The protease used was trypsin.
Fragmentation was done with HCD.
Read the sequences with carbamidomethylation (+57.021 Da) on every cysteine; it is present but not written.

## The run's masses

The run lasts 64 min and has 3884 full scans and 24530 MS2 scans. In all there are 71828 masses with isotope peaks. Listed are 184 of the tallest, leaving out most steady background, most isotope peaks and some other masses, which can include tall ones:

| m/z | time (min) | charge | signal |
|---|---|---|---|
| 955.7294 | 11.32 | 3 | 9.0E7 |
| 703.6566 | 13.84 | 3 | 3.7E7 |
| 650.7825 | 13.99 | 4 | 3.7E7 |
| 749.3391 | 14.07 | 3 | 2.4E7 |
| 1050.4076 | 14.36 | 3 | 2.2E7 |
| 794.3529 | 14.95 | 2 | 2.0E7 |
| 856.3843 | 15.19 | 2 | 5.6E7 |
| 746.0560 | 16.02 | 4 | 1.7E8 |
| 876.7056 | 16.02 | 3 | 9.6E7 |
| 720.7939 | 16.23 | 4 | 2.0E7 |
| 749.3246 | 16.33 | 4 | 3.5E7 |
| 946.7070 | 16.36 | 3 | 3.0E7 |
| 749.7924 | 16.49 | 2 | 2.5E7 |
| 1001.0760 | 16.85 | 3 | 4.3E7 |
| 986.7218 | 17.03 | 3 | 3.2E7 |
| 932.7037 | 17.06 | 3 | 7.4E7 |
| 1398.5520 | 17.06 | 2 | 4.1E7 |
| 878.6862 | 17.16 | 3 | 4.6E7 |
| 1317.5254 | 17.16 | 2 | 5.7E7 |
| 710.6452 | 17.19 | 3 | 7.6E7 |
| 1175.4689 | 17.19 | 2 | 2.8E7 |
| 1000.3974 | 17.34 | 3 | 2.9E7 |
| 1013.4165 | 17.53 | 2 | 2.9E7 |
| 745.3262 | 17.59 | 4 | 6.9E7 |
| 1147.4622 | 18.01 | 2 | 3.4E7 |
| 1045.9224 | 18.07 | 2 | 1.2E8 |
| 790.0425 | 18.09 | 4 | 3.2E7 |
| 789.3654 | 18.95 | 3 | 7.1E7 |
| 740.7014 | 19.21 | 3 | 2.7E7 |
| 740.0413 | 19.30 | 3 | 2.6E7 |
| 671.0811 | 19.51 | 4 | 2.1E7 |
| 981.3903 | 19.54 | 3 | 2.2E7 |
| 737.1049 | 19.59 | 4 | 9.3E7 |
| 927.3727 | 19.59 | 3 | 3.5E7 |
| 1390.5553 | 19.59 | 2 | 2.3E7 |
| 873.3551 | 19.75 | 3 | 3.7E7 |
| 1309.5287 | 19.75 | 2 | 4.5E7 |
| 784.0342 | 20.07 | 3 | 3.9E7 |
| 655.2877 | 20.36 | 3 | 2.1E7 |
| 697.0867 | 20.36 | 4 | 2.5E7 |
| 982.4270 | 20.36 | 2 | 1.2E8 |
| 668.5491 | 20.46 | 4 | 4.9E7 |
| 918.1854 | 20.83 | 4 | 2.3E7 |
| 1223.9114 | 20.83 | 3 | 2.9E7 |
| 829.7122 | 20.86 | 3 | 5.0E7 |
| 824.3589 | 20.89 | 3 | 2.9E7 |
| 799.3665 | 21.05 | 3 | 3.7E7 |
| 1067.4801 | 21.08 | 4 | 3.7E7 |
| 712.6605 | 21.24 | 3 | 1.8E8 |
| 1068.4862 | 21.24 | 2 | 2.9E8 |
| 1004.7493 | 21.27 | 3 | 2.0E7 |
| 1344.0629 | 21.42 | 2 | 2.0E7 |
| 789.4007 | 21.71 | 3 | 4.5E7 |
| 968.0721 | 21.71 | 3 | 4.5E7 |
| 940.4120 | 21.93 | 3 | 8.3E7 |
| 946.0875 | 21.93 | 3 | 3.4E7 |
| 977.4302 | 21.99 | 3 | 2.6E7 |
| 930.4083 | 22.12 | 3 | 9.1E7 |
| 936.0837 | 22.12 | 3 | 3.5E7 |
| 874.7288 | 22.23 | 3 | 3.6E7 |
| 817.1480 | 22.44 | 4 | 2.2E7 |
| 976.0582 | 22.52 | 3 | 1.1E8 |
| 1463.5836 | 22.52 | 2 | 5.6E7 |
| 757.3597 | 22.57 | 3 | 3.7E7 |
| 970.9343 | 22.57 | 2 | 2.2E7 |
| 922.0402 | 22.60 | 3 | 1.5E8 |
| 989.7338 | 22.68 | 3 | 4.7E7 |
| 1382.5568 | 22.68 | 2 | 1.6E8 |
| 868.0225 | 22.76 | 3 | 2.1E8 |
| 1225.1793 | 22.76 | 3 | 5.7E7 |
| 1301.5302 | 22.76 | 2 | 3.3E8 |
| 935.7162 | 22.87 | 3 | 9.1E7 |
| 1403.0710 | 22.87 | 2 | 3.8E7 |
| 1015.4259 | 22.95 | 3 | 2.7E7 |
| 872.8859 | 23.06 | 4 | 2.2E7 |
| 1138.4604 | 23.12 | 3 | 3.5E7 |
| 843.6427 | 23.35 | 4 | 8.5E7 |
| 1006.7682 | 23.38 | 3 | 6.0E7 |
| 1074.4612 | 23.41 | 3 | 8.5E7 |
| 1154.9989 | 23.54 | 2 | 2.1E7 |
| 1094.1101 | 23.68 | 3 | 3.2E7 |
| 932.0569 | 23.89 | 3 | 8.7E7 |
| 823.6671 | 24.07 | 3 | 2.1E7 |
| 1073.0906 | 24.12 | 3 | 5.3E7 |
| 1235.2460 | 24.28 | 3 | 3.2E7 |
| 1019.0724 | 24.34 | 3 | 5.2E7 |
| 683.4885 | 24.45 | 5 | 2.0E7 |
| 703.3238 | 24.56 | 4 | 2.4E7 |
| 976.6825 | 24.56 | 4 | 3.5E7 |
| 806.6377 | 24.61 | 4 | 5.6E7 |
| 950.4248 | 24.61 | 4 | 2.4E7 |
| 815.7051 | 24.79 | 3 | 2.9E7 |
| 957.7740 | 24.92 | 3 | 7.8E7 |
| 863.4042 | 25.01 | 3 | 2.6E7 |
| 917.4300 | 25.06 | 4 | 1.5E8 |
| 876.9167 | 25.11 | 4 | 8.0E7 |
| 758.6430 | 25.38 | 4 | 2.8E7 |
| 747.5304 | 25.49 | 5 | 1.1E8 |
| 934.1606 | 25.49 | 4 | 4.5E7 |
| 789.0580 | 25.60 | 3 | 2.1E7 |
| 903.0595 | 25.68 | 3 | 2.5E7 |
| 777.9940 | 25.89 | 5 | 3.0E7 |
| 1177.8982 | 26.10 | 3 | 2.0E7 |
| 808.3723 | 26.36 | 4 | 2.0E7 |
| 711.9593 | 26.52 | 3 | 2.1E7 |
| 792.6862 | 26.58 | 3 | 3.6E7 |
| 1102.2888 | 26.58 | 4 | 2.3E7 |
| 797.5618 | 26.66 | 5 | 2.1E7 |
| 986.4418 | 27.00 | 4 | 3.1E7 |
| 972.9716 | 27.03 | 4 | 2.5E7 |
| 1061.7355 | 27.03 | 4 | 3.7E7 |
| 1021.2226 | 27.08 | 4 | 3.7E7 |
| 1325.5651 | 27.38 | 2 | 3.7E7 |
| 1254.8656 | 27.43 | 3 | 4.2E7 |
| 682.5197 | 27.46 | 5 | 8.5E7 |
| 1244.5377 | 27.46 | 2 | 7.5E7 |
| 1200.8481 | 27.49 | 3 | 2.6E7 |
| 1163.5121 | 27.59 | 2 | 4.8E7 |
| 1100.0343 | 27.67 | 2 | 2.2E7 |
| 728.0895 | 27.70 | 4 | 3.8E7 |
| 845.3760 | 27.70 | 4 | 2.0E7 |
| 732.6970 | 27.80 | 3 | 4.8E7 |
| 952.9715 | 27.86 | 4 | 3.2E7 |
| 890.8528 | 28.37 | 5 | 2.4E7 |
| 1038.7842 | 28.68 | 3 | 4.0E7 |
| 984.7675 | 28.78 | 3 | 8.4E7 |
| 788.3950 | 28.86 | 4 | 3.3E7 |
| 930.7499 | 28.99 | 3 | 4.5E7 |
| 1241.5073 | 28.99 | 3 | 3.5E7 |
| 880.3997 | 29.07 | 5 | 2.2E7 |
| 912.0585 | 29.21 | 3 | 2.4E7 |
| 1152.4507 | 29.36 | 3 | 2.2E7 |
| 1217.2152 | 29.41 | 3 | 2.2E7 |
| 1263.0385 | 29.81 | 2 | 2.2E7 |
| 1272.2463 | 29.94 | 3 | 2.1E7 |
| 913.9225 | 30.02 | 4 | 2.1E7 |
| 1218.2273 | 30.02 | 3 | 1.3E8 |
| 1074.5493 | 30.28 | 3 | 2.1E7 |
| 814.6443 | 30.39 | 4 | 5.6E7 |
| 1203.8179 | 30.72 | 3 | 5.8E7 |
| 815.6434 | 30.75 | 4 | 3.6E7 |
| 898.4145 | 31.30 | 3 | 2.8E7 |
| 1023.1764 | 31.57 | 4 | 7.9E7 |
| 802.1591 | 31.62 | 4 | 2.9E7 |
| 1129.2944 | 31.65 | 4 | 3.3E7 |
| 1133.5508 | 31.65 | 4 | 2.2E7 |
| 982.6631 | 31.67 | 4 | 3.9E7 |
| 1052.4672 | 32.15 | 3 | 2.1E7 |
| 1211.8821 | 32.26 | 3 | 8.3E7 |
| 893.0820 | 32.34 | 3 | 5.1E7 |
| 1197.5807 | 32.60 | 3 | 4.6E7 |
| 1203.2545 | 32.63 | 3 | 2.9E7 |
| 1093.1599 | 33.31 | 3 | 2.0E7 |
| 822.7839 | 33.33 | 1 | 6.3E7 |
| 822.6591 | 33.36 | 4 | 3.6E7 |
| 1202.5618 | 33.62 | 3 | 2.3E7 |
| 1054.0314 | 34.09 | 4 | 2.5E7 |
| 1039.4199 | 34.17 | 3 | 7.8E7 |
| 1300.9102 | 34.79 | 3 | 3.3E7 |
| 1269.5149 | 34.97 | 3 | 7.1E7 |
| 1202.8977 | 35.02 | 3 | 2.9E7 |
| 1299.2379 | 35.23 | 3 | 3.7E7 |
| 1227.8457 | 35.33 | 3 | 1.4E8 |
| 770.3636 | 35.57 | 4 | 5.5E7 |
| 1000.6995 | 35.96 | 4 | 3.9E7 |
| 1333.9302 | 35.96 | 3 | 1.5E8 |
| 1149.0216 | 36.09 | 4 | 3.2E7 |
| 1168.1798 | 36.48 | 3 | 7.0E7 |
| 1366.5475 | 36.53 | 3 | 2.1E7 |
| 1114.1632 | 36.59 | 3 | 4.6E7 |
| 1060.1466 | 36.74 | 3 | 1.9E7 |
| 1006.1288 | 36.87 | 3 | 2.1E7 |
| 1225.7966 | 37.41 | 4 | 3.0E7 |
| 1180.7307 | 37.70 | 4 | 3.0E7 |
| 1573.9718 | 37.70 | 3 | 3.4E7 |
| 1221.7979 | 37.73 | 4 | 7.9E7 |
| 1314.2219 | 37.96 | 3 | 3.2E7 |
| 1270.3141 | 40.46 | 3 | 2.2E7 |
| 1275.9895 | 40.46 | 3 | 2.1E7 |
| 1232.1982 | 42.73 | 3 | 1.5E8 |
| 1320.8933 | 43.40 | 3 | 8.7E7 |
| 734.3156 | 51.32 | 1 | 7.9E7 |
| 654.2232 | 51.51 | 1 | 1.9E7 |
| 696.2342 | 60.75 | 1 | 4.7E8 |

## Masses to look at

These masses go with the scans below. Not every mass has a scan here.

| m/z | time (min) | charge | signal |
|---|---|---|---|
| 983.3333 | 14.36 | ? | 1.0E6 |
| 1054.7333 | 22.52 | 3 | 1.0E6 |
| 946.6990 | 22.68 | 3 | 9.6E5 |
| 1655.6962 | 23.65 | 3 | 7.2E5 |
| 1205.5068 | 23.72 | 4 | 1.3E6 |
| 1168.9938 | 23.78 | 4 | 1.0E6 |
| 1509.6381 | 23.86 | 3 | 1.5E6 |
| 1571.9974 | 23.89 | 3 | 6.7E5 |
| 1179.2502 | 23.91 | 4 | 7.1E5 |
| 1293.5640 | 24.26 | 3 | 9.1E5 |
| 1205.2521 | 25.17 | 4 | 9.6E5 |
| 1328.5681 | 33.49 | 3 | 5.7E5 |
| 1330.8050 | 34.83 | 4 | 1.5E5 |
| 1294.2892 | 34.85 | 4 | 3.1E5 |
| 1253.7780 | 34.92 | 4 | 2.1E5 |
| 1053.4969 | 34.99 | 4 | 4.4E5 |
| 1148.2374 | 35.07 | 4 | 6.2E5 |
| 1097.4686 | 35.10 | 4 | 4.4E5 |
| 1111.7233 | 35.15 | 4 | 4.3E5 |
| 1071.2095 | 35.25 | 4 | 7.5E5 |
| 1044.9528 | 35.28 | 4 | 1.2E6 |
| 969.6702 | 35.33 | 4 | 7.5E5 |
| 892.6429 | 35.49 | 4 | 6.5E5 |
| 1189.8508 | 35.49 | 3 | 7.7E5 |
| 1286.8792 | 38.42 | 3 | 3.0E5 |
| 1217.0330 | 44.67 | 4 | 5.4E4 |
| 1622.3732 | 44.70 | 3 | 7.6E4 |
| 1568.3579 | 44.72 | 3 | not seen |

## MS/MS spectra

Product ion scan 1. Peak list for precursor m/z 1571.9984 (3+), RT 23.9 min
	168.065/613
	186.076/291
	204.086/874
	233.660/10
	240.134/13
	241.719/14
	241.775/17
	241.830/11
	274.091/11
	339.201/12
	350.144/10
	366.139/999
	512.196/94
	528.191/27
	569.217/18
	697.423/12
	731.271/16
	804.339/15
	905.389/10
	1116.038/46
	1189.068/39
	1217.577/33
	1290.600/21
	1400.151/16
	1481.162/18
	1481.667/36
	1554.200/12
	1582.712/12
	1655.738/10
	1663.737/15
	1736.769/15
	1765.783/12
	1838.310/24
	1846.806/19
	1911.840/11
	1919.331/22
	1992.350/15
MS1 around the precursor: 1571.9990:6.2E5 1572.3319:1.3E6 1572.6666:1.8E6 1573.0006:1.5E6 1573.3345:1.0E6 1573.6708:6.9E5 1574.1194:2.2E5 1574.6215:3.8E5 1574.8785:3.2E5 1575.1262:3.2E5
Matches: unidentified

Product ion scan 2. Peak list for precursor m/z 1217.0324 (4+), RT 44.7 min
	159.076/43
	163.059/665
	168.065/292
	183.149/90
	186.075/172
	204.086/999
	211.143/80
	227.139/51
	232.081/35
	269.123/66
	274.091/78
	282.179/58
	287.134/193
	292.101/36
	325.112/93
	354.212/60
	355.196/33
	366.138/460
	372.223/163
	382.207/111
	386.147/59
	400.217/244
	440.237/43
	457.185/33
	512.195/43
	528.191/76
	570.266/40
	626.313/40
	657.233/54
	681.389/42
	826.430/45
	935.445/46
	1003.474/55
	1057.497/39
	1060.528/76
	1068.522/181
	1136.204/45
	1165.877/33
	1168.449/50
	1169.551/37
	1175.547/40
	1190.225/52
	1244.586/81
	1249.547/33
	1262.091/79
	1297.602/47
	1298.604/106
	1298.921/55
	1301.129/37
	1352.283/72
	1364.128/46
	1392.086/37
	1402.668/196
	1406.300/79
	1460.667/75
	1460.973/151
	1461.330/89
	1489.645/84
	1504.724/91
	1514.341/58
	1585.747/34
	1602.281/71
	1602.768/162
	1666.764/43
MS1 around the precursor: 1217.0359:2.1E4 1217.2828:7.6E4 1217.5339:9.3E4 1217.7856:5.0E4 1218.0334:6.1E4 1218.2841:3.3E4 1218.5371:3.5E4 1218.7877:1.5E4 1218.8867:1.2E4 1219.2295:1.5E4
Matches:
1. SAAGLPIAPCGAIANSLFNDSFSLWHQR plus an N-glycan near 1865 Da; its composition is open [90%]
Peak identities:
	159.076/43 = b2+
	163.059/665 = unassigned
	168.065/292 = HexNAc-2H2O
	183.149/90 = int(LP-CO)
	186.075/172 = HexNAc-H2O
	204.086/999 = HexNAc
	211.143/80 = int(LP)
	227.139/51 = unassigned
	232.081/35 = unassigned
	269.123/66 = b4-H2O+
	274.091/78 = unassigned
	282.179/58 = int(PIA)
	287.134/193 = b4+
	292.101/36 = unassigned
	325.112/93 = unassigned
	354.212/60 = unassigned
	355.196/33 = unassigned
	366.138/460 = HexHexNAc
	372.223/163 = a5+
	382.207/111 = b5-H2O+
	386.147/59 = int(APCG)
	400.217/244 = b5+
	440.237/43 = y3+
	457.185/33 = unassigned
	512.195/43 = unassigned
	528.191/76 = Hex2HexNAc
	570.266/40 = int(PCGAIA)
	626.313/40 = y4+
	657.233/54 = unassigned
	681.389/42 = b8+
	826.430/45 = y6+
	935.445/46 = unassigned
	1003.474/55 = unassigned
	1057.497/39 = unassigned
	1060.528/76 = y8+
	1068.522/181 = Y1+++
	1136.204/45 = Y2+++
	1165.877/33 = unassigned
	1168.449/50 = unassigned
	1169.551/37 = unassigned
	1175.547/40 = y9+
	1190.225/52 = Y3+++
	1244.586/81 = unassigned
	1249.547/33 = unassigned
	1262.091/79 = unassigned
	1297.602/47 = unassigned
	1298.604/106 = unassigned
	1298.921/55 = unassigned
	1301.129/37 = y23++
	1352.283/72 = unassigned
	1364.128/46 = unassigned
	1392.086/37 = unassigned
	1402.668/196 = unassigned
	1406.300/79 = unassigned
	1460.667/75 = unassigned
	1460.973/151 = unassigned
	1461.330/89 = unassigned
	1489.645/84 = unassigned
	1504.724/91 = unassigned
	1514.341/58 = unassigned
	1585.747/34 = unassigned
	1602.281/71 = Y1++
	1602.768/162 = unassigned
	1666.764/43 = unassigned

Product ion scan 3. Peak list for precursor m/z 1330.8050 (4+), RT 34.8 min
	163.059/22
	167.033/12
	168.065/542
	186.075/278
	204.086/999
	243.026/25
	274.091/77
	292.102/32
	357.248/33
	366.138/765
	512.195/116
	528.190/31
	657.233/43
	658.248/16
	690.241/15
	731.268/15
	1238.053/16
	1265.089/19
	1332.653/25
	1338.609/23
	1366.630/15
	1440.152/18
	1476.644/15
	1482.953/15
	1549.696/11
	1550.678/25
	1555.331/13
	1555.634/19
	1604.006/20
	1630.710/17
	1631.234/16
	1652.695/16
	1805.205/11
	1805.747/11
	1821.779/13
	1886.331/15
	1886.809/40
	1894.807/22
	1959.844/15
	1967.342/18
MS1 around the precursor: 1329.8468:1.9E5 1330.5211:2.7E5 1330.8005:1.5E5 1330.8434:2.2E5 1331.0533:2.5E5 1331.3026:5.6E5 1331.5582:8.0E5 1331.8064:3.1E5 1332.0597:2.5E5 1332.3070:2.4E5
Matches: unassigned

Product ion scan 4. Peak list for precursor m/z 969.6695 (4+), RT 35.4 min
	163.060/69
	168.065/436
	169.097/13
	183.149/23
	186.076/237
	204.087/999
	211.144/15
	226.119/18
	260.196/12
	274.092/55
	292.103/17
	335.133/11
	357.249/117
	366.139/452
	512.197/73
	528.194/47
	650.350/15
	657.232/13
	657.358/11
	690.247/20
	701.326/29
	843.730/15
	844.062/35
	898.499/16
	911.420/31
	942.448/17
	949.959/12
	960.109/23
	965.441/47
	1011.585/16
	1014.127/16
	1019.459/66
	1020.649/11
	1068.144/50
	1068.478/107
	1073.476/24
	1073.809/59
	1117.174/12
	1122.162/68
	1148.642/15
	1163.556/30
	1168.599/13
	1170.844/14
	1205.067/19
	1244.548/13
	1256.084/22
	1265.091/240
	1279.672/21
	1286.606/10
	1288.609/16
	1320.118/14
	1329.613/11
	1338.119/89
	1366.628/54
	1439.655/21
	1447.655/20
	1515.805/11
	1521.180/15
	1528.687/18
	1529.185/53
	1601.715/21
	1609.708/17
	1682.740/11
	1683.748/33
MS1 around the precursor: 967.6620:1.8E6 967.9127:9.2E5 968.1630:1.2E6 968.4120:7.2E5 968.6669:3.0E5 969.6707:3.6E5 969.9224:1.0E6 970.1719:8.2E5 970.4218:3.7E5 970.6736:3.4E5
Matches:
1. YGNMTEDHVMHLLQNADPLK, glycosylated (about 1550 Da of glycan, composition uncertain) [90%]
Peak identities:
	163.060/69 = unassigned
	168.065/436 = HexNAc-2H2O
	169.097/13 = unassigned
	183.149/23 = int(PL-CO)
	186.076/237 = HexNAc-H2O
	204.087/999 = HexNAc
	211.144/15 = int(PL)
	226.119/18 = unassigned
	260.196/12 = y2+
	274.092/55 = unassigned
	292.103/17 = unassigned
	335.133/11 = b3+
	357.249/117 = y3+
	366.139/452 = HexHexNAc
	512.197/73 = HexHexNAcFuc
	528.194/47 = Hex2HexNAc
	650.350/15 = unassigned
	657.232/13 = unassigned
	657.358/11 = y6+
	690.247/20 = unassigned
	701.326/29 = unassigned
	843.730/15 = Y1+++
	844.062/35 = Y1+++ M+1
	898.499/16 = y8+
	911.420/31 = Y2+++
	942.448/17 = unassigned
	949.959/12 = unassigned
	960.109/23 = Y2+Fuc+++
	965.441/47 = Y3+++
	1011.585/16 = y9+
	1014.127/16 = unassigned
	1019.459/66 = Y4+++
	1020.649/11 = unassigned
	1068.144/50 = unassigned
	1068.478/107 = unassigned
	1073.476/24 = Y5+++
	1073.809/59 = Y5+++ M+1
	1117.174/12 = unassigned
	1122.162/68 = unassigned
	1148.642/15 = y10+
	1163.556/30 = Y0++
	1168.599/13 = unassigned
	1170.844/14 = unassigned
	1205.067/19 = unassigned
	1244.548/13 = unassigned
	1256.084/22 = unassigned
	1265.091/240 = Y1++
	1279.672/21 = y11+
	1286.606/10 = unassigned
	1288.609/16 = unassigned
	1320.118/14 = unassigned
	1329.613/11 = unassigned
	1338.119/89 = Y1+Fuc++
	1366.628/54 = Y2++
	1439.655/21 = Y2+Fuc++
	1447.655/20 = Y3++
	1515.805/11 = y13+
	1521.180/15 = unassigned
	1528.687/18 = Y4++
	1529.185/53 = Y4++ M+1
	1601.715/21 = unassigned
	1609.708/17 = Y5++
	1682.740/11 = unassigned
	1683.748/33 = unassigned

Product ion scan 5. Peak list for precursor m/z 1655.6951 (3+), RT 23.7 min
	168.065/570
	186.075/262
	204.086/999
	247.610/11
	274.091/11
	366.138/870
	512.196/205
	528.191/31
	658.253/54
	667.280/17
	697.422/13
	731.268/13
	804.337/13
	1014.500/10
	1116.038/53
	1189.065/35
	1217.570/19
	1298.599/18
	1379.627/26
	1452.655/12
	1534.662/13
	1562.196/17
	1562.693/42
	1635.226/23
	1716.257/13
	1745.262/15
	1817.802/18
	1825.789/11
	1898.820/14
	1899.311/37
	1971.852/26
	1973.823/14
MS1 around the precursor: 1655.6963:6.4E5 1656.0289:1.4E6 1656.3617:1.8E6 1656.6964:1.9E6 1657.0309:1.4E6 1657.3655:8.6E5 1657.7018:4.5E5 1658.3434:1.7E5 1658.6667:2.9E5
Matches: not identified

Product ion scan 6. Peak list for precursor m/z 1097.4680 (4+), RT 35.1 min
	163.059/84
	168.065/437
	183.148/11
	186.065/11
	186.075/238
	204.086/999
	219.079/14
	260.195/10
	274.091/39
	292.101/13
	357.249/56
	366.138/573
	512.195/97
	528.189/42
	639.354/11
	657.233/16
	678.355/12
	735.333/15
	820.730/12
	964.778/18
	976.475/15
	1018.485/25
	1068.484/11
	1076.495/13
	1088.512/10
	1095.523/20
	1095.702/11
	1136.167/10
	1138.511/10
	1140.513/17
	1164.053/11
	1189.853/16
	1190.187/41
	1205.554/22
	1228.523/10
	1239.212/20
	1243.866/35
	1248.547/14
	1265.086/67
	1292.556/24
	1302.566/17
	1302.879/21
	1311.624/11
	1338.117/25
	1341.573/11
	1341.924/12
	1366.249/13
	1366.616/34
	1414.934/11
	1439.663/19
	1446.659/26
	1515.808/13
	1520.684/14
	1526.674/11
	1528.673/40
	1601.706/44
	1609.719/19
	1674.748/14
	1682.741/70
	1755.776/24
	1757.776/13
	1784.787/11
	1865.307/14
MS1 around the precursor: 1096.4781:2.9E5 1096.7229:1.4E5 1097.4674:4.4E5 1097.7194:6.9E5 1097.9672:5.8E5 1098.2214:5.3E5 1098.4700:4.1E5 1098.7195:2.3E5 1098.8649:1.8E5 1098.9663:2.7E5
Matches: unidentified

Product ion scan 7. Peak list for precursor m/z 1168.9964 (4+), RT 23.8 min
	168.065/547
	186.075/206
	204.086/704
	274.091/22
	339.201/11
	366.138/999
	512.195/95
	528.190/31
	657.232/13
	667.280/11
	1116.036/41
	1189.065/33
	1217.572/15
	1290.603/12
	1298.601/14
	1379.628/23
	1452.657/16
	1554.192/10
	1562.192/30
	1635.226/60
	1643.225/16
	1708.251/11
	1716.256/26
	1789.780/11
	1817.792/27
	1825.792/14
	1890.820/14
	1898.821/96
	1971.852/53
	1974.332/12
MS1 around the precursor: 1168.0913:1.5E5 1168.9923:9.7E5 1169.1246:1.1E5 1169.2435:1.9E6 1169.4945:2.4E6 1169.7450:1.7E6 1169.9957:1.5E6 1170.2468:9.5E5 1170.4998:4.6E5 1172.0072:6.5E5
Matches: unassigned

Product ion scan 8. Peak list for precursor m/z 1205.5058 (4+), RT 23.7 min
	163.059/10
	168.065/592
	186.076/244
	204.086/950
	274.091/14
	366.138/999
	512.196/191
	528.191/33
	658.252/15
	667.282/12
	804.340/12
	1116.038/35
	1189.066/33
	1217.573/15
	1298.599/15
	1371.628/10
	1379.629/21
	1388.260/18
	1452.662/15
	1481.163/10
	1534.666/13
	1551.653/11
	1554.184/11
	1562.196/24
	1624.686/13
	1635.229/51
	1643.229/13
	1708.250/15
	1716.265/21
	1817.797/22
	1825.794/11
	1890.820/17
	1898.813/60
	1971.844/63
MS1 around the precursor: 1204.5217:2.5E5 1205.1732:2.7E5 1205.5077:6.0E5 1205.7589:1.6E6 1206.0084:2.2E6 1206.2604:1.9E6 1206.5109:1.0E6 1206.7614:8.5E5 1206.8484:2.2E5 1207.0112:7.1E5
Matches: unassigned

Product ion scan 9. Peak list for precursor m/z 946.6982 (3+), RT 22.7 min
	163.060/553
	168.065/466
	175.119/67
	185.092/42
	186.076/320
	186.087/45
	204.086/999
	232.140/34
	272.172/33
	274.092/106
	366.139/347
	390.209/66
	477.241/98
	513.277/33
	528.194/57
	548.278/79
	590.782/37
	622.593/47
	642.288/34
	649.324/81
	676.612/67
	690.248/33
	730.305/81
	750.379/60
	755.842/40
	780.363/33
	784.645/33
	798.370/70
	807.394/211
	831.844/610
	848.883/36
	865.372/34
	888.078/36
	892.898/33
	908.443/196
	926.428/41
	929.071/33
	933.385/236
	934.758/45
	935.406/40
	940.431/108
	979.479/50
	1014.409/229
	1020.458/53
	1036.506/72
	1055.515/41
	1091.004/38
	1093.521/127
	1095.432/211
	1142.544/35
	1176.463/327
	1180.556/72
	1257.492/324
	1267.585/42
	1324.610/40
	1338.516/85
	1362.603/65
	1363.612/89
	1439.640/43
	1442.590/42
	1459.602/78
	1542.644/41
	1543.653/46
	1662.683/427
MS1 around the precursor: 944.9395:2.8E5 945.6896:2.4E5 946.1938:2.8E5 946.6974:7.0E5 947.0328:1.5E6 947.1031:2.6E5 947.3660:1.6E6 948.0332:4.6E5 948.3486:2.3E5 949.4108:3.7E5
Matches: not identified

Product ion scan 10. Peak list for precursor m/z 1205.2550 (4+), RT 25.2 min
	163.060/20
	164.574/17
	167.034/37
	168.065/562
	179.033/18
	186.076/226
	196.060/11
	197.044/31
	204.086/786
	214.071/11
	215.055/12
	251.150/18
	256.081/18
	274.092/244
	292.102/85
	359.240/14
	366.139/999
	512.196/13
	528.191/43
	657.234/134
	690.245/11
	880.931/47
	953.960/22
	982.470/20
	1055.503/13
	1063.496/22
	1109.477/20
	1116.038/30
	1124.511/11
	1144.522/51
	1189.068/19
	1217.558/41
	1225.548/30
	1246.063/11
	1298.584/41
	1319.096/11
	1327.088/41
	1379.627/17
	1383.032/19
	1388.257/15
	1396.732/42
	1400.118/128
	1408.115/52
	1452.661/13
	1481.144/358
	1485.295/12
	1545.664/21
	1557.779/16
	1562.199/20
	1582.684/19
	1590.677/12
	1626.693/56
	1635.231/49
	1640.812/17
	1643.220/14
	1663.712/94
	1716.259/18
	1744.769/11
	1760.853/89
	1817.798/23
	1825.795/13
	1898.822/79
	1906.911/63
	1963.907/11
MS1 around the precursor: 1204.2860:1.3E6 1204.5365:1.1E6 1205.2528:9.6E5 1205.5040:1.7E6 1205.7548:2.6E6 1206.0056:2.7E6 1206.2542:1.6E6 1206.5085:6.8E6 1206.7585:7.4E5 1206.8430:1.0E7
Matches: no confident match

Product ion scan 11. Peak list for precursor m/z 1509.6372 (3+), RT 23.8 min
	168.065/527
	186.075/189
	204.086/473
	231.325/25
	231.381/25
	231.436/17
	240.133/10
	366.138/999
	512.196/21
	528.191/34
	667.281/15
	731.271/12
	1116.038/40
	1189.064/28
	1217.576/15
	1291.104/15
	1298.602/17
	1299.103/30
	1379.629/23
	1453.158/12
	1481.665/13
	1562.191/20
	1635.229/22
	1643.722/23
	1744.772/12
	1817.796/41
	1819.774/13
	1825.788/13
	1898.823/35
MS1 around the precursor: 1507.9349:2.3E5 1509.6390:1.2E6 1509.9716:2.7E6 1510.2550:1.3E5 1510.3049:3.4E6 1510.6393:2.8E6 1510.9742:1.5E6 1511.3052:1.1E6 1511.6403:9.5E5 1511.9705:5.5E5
Matches: no peptide assigned

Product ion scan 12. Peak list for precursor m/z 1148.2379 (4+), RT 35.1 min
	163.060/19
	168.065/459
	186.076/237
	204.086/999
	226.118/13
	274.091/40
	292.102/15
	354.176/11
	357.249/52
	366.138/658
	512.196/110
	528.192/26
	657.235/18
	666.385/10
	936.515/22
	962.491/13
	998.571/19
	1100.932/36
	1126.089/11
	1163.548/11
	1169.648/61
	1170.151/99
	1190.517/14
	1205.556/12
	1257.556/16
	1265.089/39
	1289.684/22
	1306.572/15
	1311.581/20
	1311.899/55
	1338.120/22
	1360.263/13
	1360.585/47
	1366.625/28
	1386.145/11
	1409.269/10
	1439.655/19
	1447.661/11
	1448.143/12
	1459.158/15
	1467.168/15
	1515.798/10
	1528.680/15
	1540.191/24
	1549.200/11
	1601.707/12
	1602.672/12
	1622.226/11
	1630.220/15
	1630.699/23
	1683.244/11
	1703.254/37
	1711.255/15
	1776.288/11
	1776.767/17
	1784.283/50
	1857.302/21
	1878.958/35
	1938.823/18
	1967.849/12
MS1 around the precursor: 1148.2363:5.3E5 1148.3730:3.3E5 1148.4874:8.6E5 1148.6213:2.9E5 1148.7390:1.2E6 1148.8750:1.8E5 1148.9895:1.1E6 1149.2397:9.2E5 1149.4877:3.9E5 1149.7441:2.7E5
Matches: not identified

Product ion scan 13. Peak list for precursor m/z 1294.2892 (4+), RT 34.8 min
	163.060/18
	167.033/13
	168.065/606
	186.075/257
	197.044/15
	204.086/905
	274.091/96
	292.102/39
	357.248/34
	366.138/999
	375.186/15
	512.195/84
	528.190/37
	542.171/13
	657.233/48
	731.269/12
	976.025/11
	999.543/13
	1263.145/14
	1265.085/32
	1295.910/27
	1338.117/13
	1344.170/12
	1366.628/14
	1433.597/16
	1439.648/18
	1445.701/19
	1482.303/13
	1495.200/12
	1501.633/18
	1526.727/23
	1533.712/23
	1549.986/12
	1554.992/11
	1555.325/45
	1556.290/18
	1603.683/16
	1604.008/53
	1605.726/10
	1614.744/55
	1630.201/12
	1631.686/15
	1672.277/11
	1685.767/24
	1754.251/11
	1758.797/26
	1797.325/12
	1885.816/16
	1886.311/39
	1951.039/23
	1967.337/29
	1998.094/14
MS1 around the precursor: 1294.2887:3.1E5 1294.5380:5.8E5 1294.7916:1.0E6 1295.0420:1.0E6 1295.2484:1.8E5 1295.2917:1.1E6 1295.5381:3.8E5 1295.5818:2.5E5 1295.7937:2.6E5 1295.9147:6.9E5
Matches: none found

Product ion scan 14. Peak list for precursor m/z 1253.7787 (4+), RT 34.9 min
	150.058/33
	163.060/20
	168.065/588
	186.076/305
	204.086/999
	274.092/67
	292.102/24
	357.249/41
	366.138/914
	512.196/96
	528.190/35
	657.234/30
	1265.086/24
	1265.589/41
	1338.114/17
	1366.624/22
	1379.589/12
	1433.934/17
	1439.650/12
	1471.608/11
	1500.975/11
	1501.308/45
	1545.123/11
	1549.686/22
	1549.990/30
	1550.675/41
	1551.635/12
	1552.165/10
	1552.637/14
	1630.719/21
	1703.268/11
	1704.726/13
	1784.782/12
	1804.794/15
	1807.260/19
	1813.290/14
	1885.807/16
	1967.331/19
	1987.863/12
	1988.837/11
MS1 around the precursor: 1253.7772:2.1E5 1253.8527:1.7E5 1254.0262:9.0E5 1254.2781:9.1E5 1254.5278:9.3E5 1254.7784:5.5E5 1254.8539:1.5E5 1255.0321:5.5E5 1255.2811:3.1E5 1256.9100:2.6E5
Matches: not identified

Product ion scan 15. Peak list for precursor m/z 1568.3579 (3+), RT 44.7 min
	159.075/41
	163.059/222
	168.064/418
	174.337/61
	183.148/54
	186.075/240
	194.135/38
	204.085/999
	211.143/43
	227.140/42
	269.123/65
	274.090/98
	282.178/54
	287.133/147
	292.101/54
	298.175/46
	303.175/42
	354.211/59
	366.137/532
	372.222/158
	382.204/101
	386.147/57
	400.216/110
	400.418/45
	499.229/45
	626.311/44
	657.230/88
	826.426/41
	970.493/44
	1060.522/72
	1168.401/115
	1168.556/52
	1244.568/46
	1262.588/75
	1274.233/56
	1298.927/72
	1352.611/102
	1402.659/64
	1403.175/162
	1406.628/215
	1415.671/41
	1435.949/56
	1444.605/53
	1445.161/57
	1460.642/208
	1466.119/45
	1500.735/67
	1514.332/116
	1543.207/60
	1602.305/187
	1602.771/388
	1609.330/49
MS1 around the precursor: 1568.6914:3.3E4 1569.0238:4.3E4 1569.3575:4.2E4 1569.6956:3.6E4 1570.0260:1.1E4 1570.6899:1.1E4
Matches: unassigned

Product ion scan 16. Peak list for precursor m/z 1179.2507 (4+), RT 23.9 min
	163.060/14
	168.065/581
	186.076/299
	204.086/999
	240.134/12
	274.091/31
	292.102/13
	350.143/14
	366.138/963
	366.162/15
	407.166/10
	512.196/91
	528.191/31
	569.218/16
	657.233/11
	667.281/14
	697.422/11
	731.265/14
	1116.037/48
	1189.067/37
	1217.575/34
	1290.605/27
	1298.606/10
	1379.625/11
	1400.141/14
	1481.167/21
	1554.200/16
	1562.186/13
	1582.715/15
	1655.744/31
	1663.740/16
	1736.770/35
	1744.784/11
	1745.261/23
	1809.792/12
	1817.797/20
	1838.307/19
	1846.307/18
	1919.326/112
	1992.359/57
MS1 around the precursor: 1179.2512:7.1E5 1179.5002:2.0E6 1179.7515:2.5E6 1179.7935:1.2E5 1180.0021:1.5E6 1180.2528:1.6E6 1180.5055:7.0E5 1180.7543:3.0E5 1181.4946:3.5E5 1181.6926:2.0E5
Matches: unassigned

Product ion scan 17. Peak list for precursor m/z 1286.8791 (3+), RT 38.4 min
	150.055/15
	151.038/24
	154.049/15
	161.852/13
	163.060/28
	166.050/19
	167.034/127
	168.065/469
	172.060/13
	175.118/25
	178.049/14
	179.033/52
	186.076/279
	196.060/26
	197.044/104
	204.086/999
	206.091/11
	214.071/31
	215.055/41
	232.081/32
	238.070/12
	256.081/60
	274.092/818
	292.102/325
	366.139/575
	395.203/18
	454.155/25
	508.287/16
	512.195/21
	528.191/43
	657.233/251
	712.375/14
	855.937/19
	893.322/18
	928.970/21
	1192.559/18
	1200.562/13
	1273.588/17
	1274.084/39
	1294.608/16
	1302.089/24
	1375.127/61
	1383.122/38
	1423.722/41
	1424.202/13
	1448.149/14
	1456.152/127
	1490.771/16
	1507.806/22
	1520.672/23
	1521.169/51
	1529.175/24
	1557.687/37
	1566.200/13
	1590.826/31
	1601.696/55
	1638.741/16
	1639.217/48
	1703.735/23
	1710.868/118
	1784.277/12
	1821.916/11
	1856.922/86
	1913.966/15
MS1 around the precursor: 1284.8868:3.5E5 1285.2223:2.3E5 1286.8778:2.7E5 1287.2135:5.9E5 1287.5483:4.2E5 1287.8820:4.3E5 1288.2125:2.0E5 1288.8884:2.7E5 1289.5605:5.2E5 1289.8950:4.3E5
Matches:
1. WTPLN[+2350.8304]SSTIIGYR [90%]
Peak identities:
	150.055/15 = unassigned
	151.038/24 = unassigned
	154.049/15 = unassigned
	161.852/13 = unassigned
	163.060/28 = unassigned
	166.050/19 = unassigned
	167.034/127 = unassigned
	168.065/469 = HexNAc-2H2O
	172.060/13 = unassigned
	175.118/25 = y1+
	178.049/14 = unassigned
	179.033/52 = unassigned
	186.076/279 = HexNAc-H2O
	196.060/26 = unassigned
	197.044/104 = unassigned
	204.086/999 = HexNAc
	206.091/11 = unassigned
	214.071/31 = unassigned
	215.055/41 = unassigned
	232.081/32 = unassigned
	238.070/12 = unassigned
	256.081/60 = unassigned
	274.092/818 = NeuAc-H2O
	292.102/325 = NeuAc
	366.139/575 = HexHexNAc
	395.203/18 = y3+
	454.155/25 = unassigned
	508.287/16 = y4+
	512.195/21 = HexHexNAcFuc
	528.191/43 = Hex2HexNAc
	657.233/251 = HexHexNAcNeuAc
	712.375/14 = unassigned
	855.937/19 = Y1++
	893.322/18 = unassigned
	928.970/21 = Y1+Fuc++
	1192.559/18 = unassigned
	1200.562/13 = Y5++
	1273.588/17 = unassigned
	1274.084/39 = unassigned
	1294.608/16 = unassigned
	1302.089/24 = unassigned
	1375.127/61 = unassigned
	1383.122/38 = unassigned
	1423.722/41 = unassigned
	1424.202/13 = unassigned
	1448.149/14 = unassigned
	1456.152/127 = unassigned
	1490.771/16 = unassigned
	1507.806/22 = Y0+
	1520.672/23 = unassigned
	1521.169/51 = unassigned
	1529.175/24 = unassigned
	1557.687/37 = unassigned
	1566.200/13 = unassigned
	1590.826/31 = unassigned
	1601.696/55 = unassigned
	1638.741/16 = unassigned
	1639.217/48 = unassigned
	1703.735/23 = unassigned
	1710.868/118 = Y1+
	1784.277/12 = unassigned
	1821.916/11 = unassigned
	1856.922/86 = Y1+Fuc+
	1913.966/15 = Y2+

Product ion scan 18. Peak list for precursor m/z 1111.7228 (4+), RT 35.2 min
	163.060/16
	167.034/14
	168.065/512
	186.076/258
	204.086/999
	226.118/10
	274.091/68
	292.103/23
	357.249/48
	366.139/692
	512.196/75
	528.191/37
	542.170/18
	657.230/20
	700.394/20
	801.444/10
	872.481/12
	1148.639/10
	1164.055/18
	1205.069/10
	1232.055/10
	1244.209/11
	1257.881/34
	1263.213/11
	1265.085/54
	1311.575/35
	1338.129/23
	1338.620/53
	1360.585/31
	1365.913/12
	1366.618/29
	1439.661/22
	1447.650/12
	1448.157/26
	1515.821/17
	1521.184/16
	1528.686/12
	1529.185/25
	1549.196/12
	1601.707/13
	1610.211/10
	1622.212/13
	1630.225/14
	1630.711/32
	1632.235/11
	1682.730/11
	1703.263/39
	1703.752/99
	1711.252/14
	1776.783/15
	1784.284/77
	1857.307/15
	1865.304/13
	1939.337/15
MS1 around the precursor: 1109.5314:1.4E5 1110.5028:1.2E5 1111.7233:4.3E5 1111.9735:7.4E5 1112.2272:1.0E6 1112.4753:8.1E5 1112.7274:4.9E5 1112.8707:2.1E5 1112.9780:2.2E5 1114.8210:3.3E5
Matches: no peptide assigned

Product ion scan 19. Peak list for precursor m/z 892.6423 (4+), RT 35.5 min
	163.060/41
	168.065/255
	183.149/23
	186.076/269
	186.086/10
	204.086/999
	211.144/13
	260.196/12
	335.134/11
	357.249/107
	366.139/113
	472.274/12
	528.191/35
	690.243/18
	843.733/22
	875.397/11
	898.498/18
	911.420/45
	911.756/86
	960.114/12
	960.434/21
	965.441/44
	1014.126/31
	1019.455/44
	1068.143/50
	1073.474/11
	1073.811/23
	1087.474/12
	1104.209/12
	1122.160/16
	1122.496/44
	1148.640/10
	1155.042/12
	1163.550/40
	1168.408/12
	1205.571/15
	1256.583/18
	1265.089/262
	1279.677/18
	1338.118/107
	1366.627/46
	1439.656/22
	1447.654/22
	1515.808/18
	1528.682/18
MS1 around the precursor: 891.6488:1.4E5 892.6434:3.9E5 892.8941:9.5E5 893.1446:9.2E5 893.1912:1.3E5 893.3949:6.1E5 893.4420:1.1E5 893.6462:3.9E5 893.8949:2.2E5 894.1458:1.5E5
Matches:
1. YGN[+1241.4545]MTEDHVMHLLQNADPLK [90%]
Peak identities:
	163.060/41 = unassigned
	168.065/255 = HexNAc-2H2O
	183.149/23 = int(PL-CO)
	186.076/269 = HexNAc-H2O
	186.086/10 = int(NA)
	204.086/999 = HexNAc
	211.144/13 = int(PL)
	260.196/12 = y2+
	335.134/11 = b3+
	357.249/107 = y3+
	366.139/113 = HexHexNAc
	472.274/12 = y4+
	528.191/35 = Hex2HexNAc
	690.243/18 = unassigned
	843.733/22 = Y1+++
	875.397/11 = unassigned
	898.498/18 = y8+
	911.420/45 = Y2+++
	911.756/86 = Y2+++ M+1
	960.114/12 = Y2+Fuc+++
	960.434/21 = unassigned
	965.441/44 = Y3+++
	1014.126/31 = unassigned
	1019.455/44 = Y4+++
	1068.143/50 = unassigned
	1073.474/11 = Y5+++
	1073.811/23 = Y5+++ M+1
	1087.474/12 = unassigned
	1104.209/12 = unassigned
	1122.160/16 = unassigned
	1122.496/44 = unassigned
	1148.640/10 = y10+
	1155.042/12 = unassigned
	1163.550/40 = Y0++
	1168.408/12 = unassigned
	1205.571/15 = unassigned
	1256.583/18 = unassigned
	1265.089/262 = Y1++
	1279.677/18 = y11+
	1338.118/107 = Y1+Fuc++
	1366.627/46 = Y2++
	1439.656/22 = Y2+Fuc++
	1447.654/22 = Y3++
	1515.808/18 = y13+
	1528.682/18 = Y4++

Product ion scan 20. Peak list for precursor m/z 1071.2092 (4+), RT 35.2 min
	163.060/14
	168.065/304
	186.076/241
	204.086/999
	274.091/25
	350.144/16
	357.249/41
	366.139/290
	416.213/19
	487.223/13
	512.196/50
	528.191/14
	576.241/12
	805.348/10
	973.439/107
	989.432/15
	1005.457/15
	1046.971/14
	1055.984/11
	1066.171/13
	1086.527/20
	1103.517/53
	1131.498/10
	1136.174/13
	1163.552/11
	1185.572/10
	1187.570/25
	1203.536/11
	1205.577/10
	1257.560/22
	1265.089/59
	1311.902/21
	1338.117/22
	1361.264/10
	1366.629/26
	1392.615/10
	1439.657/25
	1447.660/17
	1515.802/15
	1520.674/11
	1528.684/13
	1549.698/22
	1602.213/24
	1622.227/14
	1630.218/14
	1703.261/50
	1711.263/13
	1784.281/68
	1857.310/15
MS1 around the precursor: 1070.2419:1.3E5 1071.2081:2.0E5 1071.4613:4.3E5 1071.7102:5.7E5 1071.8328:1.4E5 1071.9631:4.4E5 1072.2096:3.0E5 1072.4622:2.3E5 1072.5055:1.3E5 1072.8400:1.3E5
Matches: unidentified

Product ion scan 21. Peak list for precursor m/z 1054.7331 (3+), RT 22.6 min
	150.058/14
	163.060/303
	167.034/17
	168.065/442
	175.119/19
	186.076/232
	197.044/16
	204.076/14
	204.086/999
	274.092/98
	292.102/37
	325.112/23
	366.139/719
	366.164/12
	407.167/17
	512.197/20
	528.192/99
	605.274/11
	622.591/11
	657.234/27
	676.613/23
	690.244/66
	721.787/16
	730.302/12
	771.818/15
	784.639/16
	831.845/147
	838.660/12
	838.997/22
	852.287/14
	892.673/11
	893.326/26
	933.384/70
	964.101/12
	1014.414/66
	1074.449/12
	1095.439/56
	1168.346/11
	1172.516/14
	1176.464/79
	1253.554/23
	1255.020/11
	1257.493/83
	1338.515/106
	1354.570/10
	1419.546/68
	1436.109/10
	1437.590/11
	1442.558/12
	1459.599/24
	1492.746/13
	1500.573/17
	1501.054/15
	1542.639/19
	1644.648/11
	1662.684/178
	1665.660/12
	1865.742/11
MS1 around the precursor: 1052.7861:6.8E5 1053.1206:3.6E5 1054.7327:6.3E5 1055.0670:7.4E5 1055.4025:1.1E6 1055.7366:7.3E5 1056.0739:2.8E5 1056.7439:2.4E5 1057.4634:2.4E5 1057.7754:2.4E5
Matches: no reliable match

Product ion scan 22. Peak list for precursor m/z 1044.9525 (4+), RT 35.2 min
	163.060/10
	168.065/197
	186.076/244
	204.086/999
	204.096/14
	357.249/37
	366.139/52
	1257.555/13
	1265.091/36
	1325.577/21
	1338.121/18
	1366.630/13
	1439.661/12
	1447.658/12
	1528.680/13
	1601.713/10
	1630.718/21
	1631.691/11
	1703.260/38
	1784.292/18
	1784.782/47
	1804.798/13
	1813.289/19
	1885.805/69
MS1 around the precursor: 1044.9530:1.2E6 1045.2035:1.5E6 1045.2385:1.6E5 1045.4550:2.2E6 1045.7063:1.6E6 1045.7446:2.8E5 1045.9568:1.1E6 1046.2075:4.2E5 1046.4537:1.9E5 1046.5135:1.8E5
Matches: no reliable match

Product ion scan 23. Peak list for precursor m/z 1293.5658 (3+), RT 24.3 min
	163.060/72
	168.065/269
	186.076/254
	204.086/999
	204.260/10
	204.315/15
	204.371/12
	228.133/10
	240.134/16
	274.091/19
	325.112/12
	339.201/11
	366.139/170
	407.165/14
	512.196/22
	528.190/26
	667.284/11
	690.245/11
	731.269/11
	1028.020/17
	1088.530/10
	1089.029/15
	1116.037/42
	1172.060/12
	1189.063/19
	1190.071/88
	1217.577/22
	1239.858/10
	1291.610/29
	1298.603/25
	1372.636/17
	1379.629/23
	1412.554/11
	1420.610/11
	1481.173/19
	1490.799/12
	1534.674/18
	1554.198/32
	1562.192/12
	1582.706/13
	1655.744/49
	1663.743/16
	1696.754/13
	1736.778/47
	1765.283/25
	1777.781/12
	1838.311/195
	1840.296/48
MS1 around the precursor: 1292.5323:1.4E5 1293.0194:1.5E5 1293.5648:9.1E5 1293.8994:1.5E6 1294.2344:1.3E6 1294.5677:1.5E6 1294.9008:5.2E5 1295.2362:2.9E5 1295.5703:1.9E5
Matches: unidentified

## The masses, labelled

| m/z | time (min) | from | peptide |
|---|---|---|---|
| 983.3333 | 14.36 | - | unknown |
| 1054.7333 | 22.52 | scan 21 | unknown |
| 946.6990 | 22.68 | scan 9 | unknown |
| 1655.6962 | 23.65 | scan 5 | unknown |
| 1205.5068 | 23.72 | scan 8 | unknown |
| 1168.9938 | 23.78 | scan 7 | unknown |
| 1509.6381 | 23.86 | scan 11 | unknown |
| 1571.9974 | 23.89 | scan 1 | unknown |
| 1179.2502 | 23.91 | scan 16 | unknown |
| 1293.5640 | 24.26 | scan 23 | unknown |
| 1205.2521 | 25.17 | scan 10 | unknown |
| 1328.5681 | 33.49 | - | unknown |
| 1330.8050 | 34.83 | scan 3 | unknown |
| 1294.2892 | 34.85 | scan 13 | unknown |
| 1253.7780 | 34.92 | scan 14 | unknown |
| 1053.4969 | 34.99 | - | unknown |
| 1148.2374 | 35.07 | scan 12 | unknown |
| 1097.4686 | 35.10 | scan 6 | unknown |
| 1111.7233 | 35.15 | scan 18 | unknown |
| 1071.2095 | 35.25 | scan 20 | unknown |
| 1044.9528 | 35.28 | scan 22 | unknown |
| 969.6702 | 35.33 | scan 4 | YGNMTEDHVMHLLQNADPLK plus an N-glycan near 1550 Da; its composition is open |
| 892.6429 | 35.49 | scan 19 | YGN[+1241.4545]MTEDHVMHLLQNADPLK |
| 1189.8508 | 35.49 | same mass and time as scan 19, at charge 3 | YGN[+1241.4545]MTEDHVMHLLQNADPLK |
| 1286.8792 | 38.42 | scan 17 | WTPLN[+2350.8304]SSTIIGYR |
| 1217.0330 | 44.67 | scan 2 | SAAGLPIAPCGAIANSLFNDSFSLWHQR with an N-glycan of about 1865 Da, composition not settled |
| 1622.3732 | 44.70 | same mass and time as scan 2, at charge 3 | SAAGLPIAPCGAIANSLFNDSFSLWHQR plus an N-glycan near 1865 Da; its composition is open |
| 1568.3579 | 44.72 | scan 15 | unknown |